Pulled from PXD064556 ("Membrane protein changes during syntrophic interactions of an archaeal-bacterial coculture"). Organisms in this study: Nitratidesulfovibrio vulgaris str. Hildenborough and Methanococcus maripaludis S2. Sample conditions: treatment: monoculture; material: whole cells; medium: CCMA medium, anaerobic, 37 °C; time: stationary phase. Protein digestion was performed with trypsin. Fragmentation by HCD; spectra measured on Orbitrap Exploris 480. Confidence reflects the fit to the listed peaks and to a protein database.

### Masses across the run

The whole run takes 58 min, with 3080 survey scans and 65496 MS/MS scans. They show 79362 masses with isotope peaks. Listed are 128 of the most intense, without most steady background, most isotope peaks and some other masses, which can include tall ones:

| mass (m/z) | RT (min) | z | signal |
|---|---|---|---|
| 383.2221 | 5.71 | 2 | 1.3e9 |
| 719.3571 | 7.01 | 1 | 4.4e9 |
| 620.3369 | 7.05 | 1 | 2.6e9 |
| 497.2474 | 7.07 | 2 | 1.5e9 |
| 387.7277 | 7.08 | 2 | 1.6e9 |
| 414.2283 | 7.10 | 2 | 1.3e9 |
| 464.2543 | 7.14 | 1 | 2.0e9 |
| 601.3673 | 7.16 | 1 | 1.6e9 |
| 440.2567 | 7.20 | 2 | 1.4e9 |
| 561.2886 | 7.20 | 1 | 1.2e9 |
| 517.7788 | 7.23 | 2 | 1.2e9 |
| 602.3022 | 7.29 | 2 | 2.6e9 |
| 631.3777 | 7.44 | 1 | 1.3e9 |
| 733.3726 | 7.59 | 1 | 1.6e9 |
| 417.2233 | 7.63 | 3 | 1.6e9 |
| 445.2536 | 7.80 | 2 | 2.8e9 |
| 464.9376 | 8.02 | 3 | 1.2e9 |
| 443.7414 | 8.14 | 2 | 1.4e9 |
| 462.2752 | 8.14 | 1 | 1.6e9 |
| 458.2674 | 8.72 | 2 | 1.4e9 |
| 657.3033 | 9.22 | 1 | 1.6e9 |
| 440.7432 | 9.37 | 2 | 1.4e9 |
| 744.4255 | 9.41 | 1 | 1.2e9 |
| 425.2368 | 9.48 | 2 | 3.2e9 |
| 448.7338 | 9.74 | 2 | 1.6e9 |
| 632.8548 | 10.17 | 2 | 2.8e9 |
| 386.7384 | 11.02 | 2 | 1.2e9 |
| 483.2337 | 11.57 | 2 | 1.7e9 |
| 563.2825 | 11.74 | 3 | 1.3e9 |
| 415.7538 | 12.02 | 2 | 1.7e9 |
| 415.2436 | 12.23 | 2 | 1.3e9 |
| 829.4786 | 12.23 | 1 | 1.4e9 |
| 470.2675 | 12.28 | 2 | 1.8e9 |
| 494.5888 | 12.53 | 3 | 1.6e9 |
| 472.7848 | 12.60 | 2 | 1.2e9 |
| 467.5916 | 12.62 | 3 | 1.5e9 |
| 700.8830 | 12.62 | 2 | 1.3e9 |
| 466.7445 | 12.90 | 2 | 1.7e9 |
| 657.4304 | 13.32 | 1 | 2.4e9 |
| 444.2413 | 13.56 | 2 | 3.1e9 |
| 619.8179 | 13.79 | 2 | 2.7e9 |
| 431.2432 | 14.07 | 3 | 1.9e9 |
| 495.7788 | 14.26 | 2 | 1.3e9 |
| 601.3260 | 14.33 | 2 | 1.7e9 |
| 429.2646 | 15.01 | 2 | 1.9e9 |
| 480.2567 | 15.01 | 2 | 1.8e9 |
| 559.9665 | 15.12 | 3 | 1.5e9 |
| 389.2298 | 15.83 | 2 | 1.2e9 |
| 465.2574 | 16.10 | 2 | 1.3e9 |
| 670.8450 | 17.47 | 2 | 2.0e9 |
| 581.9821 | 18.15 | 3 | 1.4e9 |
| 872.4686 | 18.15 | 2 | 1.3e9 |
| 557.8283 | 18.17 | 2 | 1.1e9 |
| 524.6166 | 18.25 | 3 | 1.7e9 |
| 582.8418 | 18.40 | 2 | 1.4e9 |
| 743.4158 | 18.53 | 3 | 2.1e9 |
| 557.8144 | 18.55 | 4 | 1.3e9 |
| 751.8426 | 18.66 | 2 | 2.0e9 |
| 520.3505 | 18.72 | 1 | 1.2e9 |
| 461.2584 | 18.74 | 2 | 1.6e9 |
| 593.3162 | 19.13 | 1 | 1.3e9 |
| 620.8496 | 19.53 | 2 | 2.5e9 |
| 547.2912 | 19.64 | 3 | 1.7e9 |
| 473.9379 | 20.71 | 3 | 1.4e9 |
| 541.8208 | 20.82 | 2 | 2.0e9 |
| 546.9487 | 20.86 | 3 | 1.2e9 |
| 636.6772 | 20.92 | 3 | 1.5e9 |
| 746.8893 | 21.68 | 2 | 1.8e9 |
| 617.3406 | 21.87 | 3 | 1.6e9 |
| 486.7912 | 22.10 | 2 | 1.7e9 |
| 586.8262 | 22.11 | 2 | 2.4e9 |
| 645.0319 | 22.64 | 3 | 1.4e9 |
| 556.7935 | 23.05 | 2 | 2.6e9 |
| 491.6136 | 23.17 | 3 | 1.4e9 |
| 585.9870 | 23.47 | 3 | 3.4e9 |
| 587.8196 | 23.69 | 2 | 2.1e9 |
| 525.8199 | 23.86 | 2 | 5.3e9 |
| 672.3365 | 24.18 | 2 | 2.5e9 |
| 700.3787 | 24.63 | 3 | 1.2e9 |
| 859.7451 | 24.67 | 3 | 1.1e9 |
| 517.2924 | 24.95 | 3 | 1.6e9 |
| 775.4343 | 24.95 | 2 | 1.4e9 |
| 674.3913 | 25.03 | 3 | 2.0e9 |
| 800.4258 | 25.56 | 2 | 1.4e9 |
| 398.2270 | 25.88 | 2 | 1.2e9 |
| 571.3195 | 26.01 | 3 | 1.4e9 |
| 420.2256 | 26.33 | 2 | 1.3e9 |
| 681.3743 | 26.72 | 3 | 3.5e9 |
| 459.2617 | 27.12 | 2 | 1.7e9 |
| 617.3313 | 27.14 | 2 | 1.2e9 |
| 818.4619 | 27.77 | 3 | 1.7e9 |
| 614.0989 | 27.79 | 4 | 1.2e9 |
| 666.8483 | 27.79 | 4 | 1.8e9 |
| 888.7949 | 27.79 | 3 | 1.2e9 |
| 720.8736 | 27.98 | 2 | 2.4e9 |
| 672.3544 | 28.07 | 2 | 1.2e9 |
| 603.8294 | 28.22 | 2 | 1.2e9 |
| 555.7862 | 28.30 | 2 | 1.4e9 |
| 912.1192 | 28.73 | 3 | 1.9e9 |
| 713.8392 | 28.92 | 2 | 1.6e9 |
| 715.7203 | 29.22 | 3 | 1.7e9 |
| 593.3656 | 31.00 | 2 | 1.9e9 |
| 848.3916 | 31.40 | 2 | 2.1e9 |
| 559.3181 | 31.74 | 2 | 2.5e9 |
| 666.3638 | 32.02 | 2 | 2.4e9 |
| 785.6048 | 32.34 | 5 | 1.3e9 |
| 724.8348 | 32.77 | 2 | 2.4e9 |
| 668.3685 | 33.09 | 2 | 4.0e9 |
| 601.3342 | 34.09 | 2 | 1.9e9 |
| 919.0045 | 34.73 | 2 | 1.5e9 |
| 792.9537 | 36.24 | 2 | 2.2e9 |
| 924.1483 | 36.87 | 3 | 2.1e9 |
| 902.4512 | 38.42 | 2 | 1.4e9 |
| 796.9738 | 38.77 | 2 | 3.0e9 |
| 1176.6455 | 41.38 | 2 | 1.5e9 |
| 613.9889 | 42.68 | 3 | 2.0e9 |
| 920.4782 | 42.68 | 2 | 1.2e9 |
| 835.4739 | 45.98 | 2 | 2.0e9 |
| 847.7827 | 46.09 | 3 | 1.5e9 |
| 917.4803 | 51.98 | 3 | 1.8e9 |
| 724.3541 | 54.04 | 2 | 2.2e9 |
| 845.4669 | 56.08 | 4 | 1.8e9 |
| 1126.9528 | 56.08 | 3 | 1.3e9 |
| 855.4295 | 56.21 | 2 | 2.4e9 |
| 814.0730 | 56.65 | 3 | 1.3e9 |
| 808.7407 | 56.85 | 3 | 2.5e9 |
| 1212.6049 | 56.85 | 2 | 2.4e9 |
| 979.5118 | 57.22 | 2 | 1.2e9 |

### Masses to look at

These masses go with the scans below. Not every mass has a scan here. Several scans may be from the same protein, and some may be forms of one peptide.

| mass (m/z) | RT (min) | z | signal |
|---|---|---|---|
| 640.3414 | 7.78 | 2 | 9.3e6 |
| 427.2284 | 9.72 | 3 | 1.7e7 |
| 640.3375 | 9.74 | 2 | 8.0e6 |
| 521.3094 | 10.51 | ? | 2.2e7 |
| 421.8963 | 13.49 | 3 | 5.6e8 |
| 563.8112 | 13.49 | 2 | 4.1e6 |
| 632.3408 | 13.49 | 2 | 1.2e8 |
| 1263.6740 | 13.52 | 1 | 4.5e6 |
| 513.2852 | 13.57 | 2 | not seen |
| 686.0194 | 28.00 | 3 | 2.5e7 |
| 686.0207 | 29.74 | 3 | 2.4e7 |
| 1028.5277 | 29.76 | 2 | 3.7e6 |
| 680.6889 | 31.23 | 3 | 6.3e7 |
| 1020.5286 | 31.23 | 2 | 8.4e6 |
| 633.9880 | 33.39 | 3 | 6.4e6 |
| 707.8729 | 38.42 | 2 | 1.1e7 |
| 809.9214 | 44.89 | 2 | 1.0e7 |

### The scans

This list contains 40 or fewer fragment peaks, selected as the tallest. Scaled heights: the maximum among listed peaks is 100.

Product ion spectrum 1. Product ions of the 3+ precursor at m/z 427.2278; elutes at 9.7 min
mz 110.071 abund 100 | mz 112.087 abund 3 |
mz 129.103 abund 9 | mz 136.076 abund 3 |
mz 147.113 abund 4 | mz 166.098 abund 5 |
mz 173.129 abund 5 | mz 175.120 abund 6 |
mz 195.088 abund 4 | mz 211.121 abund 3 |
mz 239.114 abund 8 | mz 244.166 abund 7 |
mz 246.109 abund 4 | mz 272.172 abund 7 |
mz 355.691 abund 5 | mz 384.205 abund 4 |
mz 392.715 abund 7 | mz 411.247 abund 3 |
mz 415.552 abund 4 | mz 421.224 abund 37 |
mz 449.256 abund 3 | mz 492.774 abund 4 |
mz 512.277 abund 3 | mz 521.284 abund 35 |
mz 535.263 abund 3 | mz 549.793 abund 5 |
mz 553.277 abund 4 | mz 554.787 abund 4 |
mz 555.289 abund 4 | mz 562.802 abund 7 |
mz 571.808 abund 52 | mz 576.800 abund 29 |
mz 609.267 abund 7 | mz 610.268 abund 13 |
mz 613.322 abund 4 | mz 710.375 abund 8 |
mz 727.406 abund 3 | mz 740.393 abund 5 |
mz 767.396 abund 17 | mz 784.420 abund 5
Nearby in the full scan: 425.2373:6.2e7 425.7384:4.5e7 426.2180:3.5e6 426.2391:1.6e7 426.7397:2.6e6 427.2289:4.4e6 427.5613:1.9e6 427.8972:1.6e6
Proposed sequence: HTGSIGPW[+15.9949]RPR - moderate, 70%
Peak identities: 110.071 imm. H, 112.087 imm. R-NH3, 175.120 y1, 211.121 a2, 239.114 b2, 246.109 internal TGS, 272.172 y2, 355.691 y5-NH3++, 384.205 y6-NH3++, 392.715 y6++, 411.247 y3-NH3, 421.224 p-H2O+++, 449.256 y7++, 492.774 y8++, 512.277 y9-H2O++, 521.284 y9++, 535.263 b6-H2O, 553.277 b6, 562.802 y10-H2O++, 571.808 y10++, 613.322 y4-NH3, 710.375 y5-NH3, 727.406 y5, 767.396 y6-NH3, 784.420 y6

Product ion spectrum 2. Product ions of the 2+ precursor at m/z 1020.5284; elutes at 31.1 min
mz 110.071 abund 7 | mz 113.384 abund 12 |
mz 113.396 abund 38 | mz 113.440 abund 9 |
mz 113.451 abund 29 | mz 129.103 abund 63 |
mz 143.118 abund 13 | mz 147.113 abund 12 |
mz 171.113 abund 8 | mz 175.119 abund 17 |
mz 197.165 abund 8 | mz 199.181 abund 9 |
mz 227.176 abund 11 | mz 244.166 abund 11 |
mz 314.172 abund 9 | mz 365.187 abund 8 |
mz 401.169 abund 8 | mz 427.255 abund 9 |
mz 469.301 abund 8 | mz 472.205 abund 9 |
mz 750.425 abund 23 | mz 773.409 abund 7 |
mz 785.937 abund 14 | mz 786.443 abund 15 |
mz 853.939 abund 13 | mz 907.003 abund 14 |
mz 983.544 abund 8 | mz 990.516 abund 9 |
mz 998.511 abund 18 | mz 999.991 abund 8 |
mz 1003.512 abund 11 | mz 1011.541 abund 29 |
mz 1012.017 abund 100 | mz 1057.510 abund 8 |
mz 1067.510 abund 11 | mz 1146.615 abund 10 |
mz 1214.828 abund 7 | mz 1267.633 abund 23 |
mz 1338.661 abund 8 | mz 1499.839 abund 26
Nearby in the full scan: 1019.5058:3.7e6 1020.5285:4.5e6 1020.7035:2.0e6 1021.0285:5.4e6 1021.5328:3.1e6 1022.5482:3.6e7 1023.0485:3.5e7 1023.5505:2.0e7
Proposed sequence: RVMWTVPLPGQMGFHQR - weak, 60%
Peak identities: 110.071 imm. H, 175.119 y1, 472.205 y8-NH3++, 773.409 b6, 983.544 b8, 1012.017 p-NH3++, 1057.510 y9, 1267.633 y11

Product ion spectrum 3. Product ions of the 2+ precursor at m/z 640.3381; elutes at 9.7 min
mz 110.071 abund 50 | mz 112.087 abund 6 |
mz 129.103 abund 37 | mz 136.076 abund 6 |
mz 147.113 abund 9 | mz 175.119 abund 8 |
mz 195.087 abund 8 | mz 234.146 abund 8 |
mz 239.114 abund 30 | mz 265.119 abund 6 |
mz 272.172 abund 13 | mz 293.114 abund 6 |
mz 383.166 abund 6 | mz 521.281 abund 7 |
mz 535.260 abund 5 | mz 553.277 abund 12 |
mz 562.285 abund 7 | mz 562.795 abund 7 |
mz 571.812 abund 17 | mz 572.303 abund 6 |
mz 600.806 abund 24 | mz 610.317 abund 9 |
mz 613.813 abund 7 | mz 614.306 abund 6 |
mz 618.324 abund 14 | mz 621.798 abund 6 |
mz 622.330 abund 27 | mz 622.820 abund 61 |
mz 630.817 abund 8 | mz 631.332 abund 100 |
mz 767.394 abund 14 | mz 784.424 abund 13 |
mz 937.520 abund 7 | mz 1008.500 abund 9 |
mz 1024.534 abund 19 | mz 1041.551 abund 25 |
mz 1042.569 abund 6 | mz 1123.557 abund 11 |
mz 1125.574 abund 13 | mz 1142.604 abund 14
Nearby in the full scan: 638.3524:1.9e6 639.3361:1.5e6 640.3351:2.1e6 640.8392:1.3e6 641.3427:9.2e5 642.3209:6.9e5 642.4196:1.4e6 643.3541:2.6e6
Proposed sequence: HTGSIGPW[+15.9949]RPR - moderate, 65%; alternatively HTGSIGP[+15.9949]WRPR - very weak, 10%
Localization is not certain.
Peak identities (first sequence): 110.071 imm. H, 112.087 imm. R-NH3, 175.119 y1, 239.114 b2, 272.172 y2, 383.166 b4, 521.281 y9++, 535.260 b6-H2O, 553.277 b6, 562.795 y10-H2O++, 571.812 y10++, 631.332 p-H2O++, 767.394 y6-NH3, 784.424 y6, 1008.500 b9, 1024.534 y9-NH3, 1041.551 y9, 1125.574 y10-NH3, 1142.604 y10

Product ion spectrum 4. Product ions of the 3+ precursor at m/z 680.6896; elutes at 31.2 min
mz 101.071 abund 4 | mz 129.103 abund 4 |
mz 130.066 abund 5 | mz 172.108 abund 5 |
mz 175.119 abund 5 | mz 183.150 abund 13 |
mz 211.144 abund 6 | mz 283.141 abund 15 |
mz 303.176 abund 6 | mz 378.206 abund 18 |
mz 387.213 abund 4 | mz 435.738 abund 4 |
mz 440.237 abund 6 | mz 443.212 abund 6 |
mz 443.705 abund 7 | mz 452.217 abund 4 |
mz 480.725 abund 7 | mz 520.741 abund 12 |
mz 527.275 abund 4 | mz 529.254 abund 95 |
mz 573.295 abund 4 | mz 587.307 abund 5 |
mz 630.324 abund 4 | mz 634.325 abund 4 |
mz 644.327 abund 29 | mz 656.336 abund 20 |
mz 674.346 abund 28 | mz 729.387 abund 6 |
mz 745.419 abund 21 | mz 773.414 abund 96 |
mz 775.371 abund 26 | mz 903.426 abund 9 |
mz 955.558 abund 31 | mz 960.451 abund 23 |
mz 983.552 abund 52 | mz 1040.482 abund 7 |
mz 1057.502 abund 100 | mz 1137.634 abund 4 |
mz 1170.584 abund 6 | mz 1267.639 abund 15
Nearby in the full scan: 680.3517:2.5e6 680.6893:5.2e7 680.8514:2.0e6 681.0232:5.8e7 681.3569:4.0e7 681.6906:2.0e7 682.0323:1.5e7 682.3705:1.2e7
Proposed sequence: RVMWTVPLPGQMGFHQR - very strong, 99%
Peak identities: 101.071 imm. Q, 175.119 y1, 183.150 internal PL-CO, 211.144 internal PL, 283.141 internal PGQ, 303.176 y2, 378.206 b6-H2O++, 387.213 b3, 435.738 b7++, 440.237 y3, 443.705 y7-NH3++, 452.217 y7++, 480.725 y8++, 520.741 y9-NH3++, 529.254 y9++, 573.295 b4, 587.307 y4, 634.325 y11++, 644.327 y5, 656.336 b5-H2O, 674.346 b5, 745.419 a6, 773.414 b6, 775.371 y6, 903.426 y7, 955.558 a8, 960.451 y8, 983.552 b8, 1040.482 y9-NH3, 1057.502 y9, 1137.634 b10, 1170.584 y10, 1267.639 y11

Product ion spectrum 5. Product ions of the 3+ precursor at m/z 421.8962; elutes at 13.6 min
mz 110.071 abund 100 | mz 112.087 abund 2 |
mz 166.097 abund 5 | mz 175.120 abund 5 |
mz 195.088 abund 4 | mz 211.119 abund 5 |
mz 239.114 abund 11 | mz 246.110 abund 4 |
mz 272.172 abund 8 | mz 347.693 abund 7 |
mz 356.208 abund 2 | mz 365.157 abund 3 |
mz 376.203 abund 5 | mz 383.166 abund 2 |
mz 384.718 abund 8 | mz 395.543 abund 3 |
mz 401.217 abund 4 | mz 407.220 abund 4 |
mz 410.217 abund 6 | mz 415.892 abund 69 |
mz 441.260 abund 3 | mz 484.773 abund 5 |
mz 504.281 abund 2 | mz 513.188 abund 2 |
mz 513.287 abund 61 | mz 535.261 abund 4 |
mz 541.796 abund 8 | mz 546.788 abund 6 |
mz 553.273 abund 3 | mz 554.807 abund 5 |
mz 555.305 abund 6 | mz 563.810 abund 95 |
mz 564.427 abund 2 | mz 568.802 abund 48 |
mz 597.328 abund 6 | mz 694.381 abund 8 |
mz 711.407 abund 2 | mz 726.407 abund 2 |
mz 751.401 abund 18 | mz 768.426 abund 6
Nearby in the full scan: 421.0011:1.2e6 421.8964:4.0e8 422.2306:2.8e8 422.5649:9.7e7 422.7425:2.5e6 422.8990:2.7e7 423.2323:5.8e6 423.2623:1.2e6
Proposed sequence: HTGSIGPWRPR - very strong, 99%
Peak identities: 110.071 imm. H, 112.087 imm. R-NH3, 175.120 y1, 211.119 a2, 239.114 b2, 246.110 internal TGS, 272.172 y2, 347.693 y5-NH3++, 356.208 y5++, 365.157 b4-H2O, 376.203 y6-NH3++, 383.166 b4, 384.718 y6++, 415.892 p-H2O+++, 441.260 y7++, 484.773 y8++, 504.281 y9-H2O++, 513.287 y9++, 535.261 b6-H2O, 553.273 b6, 554.807 y10-H2O++, 555.305 y10-H2O++ isotope, 563.810 y10++, 597.328 y4-NH3, 694.381 y5-NH3, 711.407 y5, 751.401 y6-NH3, 768.426 y6

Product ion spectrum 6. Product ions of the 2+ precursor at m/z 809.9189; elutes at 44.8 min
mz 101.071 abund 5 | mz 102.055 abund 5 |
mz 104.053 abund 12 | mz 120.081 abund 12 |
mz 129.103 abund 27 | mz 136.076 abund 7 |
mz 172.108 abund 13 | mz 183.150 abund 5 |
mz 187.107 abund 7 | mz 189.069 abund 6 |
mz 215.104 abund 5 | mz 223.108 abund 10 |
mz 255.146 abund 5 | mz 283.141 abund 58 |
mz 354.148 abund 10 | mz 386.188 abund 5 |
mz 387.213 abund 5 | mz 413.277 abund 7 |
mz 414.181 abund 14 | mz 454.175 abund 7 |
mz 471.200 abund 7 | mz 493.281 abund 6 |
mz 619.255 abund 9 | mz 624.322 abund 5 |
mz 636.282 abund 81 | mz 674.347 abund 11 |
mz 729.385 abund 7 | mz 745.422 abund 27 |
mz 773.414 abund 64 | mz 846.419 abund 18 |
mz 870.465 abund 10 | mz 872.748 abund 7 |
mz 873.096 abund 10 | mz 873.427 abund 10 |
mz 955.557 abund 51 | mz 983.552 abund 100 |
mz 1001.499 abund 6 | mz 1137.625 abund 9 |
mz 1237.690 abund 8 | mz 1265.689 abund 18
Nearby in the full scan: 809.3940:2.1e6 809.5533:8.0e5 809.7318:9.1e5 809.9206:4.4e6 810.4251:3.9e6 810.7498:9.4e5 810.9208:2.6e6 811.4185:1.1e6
Compared with scan 4, this peptide measures about 421.22 Da lighter. Shared peaks include scan 4's b5, b6, b8 and b10. Shifted by that mass: scan 4's y5 to 223.108 (y2 here), y6 to 354.148 (y3 here), y9 to 636.282 (y6 here), y11 to 846.419 (y8 here).
Proposed sequence: RVMWTVPLPGQMGF - very strong, 99%
Peak identities: 101.071 imm. Q, 104.053 imm. M, 120.081 imm. F, 189.069 internal MG, 223.108 y2, 283.141 internal PGQ, 354.148 y3, 414.181 internal PGQM, 471.200 internal PGQMG, 493.281 internal PLPGQ, 619.255 y6-NH3, 624.322 internal PLPGQM, 636.282 y6, 674.347 b5, 745.422 a6, 773.414 b6, 846.419 y8, 870.465 b7, 955.557 a8, 983.552 b8, 1137.625 b10, 1237.690 a11, 1265.689 b11

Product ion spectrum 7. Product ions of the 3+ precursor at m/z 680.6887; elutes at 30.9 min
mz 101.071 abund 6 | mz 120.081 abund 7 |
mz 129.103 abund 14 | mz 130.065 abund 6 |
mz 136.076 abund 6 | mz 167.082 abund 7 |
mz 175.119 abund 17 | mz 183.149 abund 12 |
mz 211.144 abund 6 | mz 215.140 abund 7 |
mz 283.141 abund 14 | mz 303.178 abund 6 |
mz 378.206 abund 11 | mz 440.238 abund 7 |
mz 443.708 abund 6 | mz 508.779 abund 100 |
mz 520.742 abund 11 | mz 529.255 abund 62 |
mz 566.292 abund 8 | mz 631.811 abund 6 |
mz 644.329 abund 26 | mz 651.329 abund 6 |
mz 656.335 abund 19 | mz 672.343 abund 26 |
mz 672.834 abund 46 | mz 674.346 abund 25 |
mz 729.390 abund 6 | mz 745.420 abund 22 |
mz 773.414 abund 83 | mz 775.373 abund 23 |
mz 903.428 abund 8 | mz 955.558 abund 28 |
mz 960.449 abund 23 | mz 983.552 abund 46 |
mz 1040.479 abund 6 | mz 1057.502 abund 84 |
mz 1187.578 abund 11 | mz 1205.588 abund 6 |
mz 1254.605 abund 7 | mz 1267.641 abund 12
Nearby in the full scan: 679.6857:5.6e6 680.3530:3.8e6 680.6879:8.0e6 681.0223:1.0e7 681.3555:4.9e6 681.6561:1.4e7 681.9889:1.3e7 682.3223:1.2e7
The same precursor as scan 4 and at about the same time. Shared peaks include that scan's y3, y5, y6, y7, y8, y9, y9++ and y11.
Proposed sequence: RVMWTVPLPGQMGFHQR - very strong, 99%
Peak identities: 101.071 imm. Q, 120.081 b2-NH3++, 175.119 y1, 183.149 internal PL-CO, 211.144 internal PL, 283.141 internal PGQ, 303.178 y2, 378.206 b6-H2O++, 440.238 y3, 443.708 y7-NH3++, 520.742 y9-NH3++, 529.255 y9++, 644.329 y5, 656.335 b5-H2O, 674.346 b5, 745.420 a6, 773.414 b6, 775.373 y6, 903.428 y7, 955.558 a8, 960.449 y8, 983.552 b8, 1040.479 y9-NH3, 1057.502 y9, 1267.641 y11

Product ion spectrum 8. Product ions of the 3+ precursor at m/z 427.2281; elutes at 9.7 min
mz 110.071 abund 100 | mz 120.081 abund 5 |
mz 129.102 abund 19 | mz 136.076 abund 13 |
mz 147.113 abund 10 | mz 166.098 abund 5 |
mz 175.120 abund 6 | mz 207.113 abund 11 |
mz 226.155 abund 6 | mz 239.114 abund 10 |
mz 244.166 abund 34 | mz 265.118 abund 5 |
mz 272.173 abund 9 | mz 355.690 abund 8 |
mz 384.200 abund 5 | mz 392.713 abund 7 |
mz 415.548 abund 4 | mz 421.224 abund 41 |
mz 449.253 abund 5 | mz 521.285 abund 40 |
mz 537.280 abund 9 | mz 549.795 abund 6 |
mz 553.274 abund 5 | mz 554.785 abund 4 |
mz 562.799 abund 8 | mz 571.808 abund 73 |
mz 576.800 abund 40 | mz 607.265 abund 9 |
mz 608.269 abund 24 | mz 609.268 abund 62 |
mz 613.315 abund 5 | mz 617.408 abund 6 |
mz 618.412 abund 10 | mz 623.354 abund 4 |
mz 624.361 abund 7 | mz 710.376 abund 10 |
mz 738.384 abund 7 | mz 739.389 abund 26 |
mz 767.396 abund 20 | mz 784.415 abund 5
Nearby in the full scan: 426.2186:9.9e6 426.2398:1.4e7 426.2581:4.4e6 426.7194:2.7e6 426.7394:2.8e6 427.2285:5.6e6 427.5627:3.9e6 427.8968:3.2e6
Against scan 5, this peptide measures about 16.00 Da heavier. Shared peaks include scan 5's b2, b6, y1 and y2. Moved by the same mass, divided by the ion's charge: scan 5's y6 to 784.415, y6++ to 392.713, y7++ to 449.253, y9++ to 521.285, y10++ to 571.808.
Proposed sequence: HTGSIGPW[+15.9949]RPR - moderate, 65%; alternatively HTGSIGP[+15.9949]WRPR - very weak, 5%
Localization is not certain.
Peak identities (first sequence): 110.071 imm. H, 175.120 y1, 239.114 b2, 272.173 y2, 355.690 y5-NH3++, 384.200 y6-NH3++, 392.713 y6++, 421.224 p-H2O+++, 449.253 y7++, 521.285 y9++, 553.274 b6, 562.799 y10-H2O++, 571.808 y10++, 613.315 y4-NH3, 710.376 y5-NH3, 767.396 y6-NH3, 784.415 y6

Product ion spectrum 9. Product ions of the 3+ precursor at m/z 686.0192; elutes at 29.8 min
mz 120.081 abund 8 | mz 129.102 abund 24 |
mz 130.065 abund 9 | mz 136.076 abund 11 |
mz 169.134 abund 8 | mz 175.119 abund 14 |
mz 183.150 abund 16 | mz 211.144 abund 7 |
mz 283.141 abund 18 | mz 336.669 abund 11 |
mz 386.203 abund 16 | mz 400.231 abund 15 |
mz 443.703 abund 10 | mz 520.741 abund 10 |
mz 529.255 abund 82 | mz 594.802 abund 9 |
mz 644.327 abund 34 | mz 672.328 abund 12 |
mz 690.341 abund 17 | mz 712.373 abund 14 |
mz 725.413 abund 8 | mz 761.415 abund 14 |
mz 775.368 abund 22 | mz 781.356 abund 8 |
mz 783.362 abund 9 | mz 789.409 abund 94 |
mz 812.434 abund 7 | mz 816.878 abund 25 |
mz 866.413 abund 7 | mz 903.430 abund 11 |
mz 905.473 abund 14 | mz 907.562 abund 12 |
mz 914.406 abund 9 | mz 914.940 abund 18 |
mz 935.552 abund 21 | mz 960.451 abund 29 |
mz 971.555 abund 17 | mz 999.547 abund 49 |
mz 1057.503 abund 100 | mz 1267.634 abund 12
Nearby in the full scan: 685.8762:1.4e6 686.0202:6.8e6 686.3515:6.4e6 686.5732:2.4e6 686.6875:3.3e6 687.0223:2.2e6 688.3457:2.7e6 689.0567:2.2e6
Against scan 4, this peptide measures about 15.99 Da heavier. Recurring here: scan 4's y1, y5, y6, y7, y8, y9, y9++ and y11. Shifted by that mass: that scan's b5 to 690.341, b6 to 789.409, b8 to 999.547.
Proposed sequence: RVM[+15.9949]WTVPLPGQMGFHQR - very strong, 99%
Peak identities: 120.081 imm. F, 175.119 y1, 183.150 internal PL-CO, 211.144 internal PL, 283.141 internal PGQ, 336.669 b5-H2O++, 386.203 b6-H2O++, 443.703 y7-NH3++, 520.741 y9-NH3++, 529.255 y9++, 644.327 y5, 672.328 b5-H2O, 690.341 b5, 725.413 b6-CH4SO, 761.415 a6, 775.368 y6, 789.409 b6, 903.430 y7, 935.552 b8-CH4SO, 960.451 y8, 971.555 a8, 999.547 b8, 1057.503 y9, 1267.634 y11

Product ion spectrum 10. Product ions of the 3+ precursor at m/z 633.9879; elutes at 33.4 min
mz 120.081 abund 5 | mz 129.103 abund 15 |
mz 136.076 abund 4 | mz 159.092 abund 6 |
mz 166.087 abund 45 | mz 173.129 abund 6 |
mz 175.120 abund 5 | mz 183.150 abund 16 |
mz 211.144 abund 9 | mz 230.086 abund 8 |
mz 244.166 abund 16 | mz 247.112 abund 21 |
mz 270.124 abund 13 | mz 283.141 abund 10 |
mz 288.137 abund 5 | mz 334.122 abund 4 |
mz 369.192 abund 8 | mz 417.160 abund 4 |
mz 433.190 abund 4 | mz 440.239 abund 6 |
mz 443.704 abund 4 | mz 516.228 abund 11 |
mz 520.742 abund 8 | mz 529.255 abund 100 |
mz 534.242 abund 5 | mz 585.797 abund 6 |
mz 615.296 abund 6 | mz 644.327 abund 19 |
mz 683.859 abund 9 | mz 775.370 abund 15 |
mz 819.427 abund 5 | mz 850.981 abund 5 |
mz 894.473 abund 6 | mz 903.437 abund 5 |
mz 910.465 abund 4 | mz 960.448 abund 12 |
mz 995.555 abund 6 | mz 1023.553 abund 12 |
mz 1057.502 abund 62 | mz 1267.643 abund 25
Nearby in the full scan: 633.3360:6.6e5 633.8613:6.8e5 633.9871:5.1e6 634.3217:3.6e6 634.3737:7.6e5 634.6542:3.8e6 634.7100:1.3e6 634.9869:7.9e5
Against scan 9, the neutral mass is about 156.09 Da lighter. The peaks in common include that scan's y1, y5, y6, y7, y8, y9, y9++ and y11. Shifted by that mass: scan 9's b5 to 534.242 (b4 here).
Proposed sequence: VM[+15.9949]WTVPLPGQMGFHQR - very strong, 99%
Peak identities: 120.081 imm. F, 159.092 imm. W, 175.120 y1, 183.150 internal PL-CO, 211.144 internal PL, 247.112 b2, 270.124 internal WT-H2O, 283.141 internal PGQ, 288.137 internal WT, 334.122 internal M[+15.9949]W, 369.192 b3-CH4SO, 433.190 b3, 440.239 y3, 443.704 y7-NH3++, 516.228 b4-H2O, 520.742 y9-NH3++, 529.255 y9++, 534.242 b4, 585.797 y10++, 615.296 b5-H2O, 644.327 y5, 683.859 y12++, 775.370 y6, 903.437 y7, 960.448 y8, 1057.502 y9, 1267.643 y11

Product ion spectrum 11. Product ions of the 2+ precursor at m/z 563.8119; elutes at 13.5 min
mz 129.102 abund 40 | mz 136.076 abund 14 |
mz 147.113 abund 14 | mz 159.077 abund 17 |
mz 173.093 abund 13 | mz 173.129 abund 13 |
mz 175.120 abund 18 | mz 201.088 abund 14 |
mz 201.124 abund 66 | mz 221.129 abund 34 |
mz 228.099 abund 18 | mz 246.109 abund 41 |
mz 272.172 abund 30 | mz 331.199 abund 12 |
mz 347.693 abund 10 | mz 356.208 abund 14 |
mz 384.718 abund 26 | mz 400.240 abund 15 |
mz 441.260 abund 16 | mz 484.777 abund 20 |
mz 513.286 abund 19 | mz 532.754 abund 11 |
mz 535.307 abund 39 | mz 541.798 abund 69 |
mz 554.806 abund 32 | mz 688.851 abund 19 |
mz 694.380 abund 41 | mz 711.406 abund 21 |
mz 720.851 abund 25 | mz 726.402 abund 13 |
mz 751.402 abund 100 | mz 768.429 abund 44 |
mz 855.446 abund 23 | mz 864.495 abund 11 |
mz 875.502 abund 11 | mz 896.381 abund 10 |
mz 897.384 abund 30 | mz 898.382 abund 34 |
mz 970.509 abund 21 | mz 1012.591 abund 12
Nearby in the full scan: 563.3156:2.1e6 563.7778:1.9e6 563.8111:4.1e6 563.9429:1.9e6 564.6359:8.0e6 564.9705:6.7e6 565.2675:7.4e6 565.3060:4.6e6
Against scan 5, the neutral mass is about 137.06 Da lighter. The two peak together, so the shorter may have broken off the longer in the ion source. Shared peaks include scan 5's y2, y5, y5++, y6, y6++, y7++, y8++ and y9++. Shifted by that mass: scan 5's b4 to 246.109 (b3 here).
Proposed sequence: TGSIGPWRPR - very strong, 99%
Peak identities: 159.077 b2, 173.129 internal SI-CO, 175.120 y1, 201.124 internal SI, 228.099 b3-H2O, 246.109 b3, 272.172 y2, 347.693 y5-NH3++, 356.208 y5++, 384.718 y6++, 441.260 y7++, 484.777 y8++, 513.286 y9++, 554.806 p-H2O++, 694.380 y5-NH3, 711.406 y5, 751.402 y6-NH3, 768.429 y6, 855.446 b8

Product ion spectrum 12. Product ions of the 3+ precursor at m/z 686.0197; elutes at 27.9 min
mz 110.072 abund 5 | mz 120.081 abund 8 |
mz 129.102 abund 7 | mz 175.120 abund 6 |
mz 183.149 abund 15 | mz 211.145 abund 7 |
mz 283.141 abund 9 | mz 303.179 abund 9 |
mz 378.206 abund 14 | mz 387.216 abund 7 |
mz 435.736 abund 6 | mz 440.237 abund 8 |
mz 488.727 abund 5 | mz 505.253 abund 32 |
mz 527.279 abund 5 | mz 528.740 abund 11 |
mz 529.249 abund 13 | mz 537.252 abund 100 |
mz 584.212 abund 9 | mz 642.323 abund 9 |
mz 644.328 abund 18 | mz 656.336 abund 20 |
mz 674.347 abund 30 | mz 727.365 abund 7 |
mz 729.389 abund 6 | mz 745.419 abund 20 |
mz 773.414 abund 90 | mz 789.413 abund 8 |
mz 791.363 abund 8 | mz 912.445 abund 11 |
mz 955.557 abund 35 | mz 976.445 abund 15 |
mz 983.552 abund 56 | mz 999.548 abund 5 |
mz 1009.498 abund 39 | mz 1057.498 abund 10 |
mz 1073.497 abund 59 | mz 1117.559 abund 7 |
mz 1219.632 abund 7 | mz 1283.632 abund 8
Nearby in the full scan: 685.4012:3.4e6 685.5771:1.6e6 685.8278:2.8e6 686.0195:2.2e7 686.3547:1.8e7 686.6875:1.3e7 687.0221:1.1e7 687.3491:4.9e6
Compared with scan 4, the neutral mass is about 15.99 Da heavier. Recurring here: that scan's b5, b6, b7++, b8, y1, y2, y3 and y5. Moved by the same mass, divided by the ion's charge: that scan's y6 to 791.363, y8 to 976.445, y8++ to 488.727, y9 to 1073.497, y9++ to 537.252.
Proposed sequence: RVMWTVPLPGQM[+15.9949]GFHQR - very strong, 99%
Peak identities: 110.072 imm. H, 120.081 b2-NH3++, 175.120 y1, 183.149 internal PL-CO, 211.145 internal PL, 283.141 internal PGQ, 303.179 y2, 378.206 b6-H2O++, 387.216 b3, 435.736 b7++, 440.237 y3, 488.727 y8++, 505.253 y9-CH4SO++, 528.740 y9-NH3++, 537.252 y9++, 642.323 y11++, 644.328 y5, 656.336 b5-H2O, 674.347 b5, 727.365 y6-CH4SO, 745.419 a6, 773.414 b6, 791.363 y6, 912.445 y8-CH4SO, 955.557 a8, 976.445 y8, 983.552 b8, 1009.498 y9-CH4SO, 1073.497 y9, 1219.632 y11-CH4SO, 1283.632 y11

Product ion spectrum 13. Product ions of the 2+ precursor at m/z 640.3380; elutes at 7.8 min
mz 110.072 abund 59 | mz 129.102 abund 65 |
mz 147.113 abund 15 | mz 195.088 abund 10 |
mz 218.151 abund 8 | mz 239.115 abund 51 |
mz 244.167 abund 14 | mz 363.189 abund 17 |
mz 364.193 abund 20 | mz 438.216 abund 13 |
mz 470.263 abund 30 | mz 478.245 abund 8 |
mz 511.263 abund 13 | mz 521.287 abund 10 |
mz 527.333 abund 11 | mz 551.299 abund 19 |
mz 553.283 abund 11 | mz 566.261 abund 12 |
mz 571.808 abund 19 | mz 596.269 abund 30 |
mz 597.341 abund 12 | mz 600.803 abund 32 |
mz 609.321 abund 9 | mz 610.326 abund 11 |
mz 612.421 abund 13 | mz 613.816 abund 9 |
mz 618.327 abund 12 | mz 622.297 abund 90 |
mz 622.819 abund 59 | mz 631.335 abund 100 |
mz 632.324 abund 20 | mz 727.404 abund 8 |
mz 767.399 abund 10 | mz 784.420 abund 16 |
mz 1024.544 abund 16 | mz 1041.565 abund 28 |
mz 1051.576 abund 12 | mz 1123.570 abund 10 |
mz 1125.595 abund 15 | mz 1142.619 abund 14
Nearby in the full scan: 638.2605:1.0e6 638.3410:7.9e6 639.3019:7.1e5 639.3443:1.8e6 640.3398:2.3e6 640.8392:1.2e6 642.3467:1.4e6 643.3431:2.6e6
Proposed sequence: HTGSIGPW[+15.9949]RPR - very weak, 30%; alternatively HTGSIGPWRP[+15.9949]R - very weak, 5%
Localization is not certain.
Peak identities (first sequence): 110.072 imm. H, 239.115 b2, 478.245 b5-H2O, 521.287 y9++, 553.283 b6, 571.808 y10++, 631.335 p-H2O++, 632.324 b7-H2O, 727.404 y5, 767.399 y6-NH3, 784.420 y6, 1024.544 y9-NH3, 1041.565 y9, 1125.595 y10-NH3, 1142.619 y10

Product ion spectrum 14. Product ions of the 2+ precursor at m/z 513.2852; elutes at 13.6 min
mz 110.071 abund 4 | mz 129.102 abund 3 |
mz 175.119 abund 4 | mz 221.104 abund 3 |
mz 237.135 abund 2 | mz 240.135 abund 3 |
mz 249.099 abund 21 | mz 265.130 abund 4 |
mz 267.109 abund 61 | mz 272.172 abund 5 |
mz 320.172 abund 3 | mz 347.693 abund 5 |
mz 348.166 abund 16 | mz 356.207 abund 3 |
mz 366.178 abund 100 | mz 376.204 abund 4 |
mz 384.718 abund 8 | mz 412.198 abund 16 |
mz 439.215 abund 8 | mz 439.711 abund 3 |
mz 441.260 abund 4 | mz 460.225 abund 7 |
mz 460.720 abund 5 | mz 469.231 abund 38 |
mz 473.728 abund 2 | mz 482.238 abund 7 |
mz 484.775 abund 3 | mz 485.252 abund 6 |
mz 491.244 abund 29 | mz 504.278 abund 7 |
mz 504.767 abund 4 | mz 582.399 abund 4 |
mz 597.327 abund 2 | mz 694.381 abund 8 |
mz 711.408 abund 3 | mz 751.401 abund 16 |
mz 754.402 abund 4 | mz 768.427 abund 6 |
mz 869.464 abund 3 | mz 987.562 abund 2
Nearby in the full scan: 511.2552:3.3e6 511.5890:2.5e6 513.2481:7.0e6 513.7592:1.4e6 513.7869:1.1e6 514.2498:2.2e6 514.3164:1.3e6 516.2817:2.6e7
Relative to scan 11, this peptide measures about 101.05 Da lighter. The peaks in common include that scan's y1, y2, y5, y5++, y6, y6++, y7++ and y8++. Moved by the same mass: that scan's b8 to 754.402 (b7 here).
Proposed sequence: GSIGPWRPR - very strong, 99%
Peak identities: 175.119 y1, 240.135 b3-H2O, 272.172 y2, 347.693 y5-NH3++, 356.207 y5++, 376.204 y6-NH3++, 384.718 y6++, 441.260 y7++, 484.775 y8++, 504.278 p-H2O++, 597.327 y4-NH3, 694.381 y5-NH3, 711.408 y5, 751.401 y6-NH3, 754.402 b7, 768.427 y6

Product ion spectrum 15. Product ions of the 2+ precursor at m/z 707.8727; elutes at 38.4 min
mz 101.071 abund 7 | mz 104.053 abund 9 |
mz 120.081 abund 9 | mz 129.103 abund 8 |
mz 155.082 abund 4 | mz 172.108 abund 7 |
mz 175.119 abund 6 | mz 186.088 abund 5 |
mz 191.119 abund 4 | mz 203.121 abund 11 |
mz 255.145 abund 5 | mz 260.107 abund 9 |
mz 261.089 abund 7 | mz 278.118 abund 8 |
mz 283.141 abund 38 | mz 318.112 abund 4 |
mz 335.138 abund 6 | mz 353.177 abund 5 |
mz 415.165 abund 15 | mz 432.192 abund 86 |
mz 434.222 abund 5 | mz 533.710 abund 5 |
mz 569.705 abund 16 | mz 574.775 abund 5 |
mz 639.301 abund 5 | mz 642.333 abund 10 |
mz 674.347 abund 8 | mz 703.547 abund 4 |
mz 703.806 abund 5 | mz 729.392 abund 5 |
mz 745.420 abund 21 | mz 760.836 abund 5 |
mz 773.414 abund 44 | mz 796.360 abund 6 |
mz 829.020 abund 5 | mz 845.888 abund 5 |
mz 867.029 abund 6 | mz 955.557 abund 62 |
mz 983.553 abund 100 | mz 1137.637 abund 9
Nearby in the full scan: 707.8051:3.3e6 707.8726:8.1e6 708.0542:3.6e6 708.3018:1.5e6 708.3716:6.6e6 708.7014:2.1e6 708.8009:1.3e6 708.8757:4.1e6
Against scan 6, this peptide measures about 204.09 Da lighter. Recurring here: that scan's b5, b6, b8 and b10. Moved by the same mass: scan 6's y6 to 432.192 (y4 here), y8 to 642.333 (y6 here).
Proposed sequence: RVMWTVPLPGQM - strong, 90%
Peak identities: 101.071 imm. Q, 104.053 imm. M, 155.082 internal PG, 186.088 internal GQ, 260.107 y2-H2O, 261.089 y2-NH3, 278.118 y2, 283.141 internal PGQ, 318.112 y3-NH3, 335.138 y3, 415.165 y4-NH3, 432.192 y4, 642.333 y6, 674.347 b5, 745.420 a6, 773.414 b6, 955.557 a8, 983.553 b8, 1137.637 b10

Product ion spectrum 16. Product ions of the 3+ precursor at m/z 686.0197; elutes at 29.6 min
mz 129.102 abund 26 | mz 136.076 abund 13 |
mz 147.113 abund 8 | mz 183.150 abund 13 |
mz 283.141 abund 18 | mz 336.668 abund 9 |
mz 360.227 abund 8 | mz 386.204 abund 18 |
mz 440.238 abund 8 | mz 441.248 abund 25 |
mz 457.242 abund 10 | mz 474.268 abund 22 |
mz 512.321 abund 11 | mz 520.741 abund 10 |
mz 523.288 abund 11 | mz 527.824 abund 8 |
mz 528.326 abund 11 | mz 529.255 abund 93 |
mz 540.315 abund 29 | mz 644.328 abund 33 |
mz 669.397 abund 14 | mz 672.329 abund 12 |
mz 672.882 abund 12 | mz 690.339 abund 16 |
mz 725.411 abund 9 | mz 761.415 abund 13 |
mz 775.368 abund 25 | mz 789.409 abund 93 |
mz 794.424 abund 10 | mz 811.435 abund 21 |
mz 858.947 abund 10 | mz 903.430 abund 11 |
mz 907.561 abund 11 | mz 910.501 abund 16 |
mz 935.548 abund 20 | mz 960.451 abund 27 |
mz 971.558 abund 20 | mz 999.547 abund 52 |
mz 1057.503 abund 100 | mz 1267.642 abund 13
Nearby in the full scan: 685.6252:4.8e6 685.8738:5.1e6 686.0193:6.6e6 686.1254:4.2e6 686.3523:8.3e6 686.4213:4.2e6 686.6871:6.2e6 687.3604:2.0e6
The same precursor as scan 9 and at about the same time. Shared peaks include that scan's b8, y5, y6, y7, y8, y9, y9++ and y11.
Proposed sequence: RVM[+15.9949]WTVPLPGQMGFHQR - very strong, 99%
Peak identities: 283.141 internal PGQ, 336.668 b5-H2O++, 386.204 b6-H2O++, 440.238 y3, 520.741 y9-NH3++, 529.255 y9++, 644.328 y5, 672.329 b5-H2O, 690.339 b5, 725.411 b6-CH4SO, 761.415 a6, 775.368 y6, 789.409 b6, 903.430 y7, 935.548 b8-CH4SO, 960.451 y8, 971.558 a8, 999.547 b8, 1057.503 y9, 1267.642 y11

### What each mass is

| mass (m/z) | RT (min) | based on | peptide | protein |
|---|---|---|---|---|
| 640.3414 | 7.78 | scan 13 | HTGSIGPW[+15.9949]RPR (only a guess) | rpl3, if the peptide is right |
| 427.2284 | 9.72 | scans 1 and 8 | HTGSIGPW[+15.9949]RPR (uncertain) | rpl3, if the peptide is right |
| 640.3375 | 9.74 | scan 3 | HTGSIGPW[+15.9949]RPR (uncertain) | rpl3, if the peptide is right |
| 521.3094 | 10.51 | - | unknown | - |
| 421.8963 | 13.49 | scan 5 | HTGSIGPWRPR | rpl3 |
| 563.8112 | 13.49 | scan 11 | TGSIGPWRPR | rpl3 |
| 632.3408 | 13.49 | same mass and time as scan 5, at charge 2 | HTGSIGPWRPR | rpl3 |
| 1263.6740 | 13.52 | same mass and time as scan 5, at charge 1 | HTGSIGPWRPR | rpl3 |
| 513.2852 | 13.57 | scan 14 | GSIGPWRPR | rpl3 |
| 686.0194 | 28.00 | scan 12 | RVMWTVPLPGQM[+15.9949]GFHQR | rpl3 |
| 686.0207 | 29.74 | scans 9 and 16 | RVM[+15.9949]WTVPLPGQMGFHQR | rpl3 |
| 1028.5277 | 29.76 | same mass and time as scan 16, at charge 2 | RVM[+15.9949]WTVPLPGQMGFHQR | rpl3 |
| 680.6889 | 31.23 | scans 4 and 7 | RVMWTVPLPGQMGFHQR | rpl3 |
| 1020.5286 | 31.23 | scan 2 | RVMWTVPLPGQMGFHQR (uncertain) | rpl3, if the peptide is right |
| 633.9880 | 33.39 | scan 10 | VM[+15.9949]WTVPLPGQMGFHQR | rpl3 |
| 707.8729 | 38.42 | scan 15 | RVMWTVPLPGQM | rpl3 |
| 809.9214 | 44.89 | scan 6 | RVMWTVPLPGQMGF | rpl3 |

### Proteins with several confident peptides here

- Scans 4, 5, 6, 7, 9, 10, 11, 12, 14, 15 and 16: 7 peptides of Large ribosomal subunit protein uL3 (rpl3, Q6LX10). These scans cover residues 230-257 of its 334 residues. Scans 1, 2, 3, 8 and 13 may belong here too.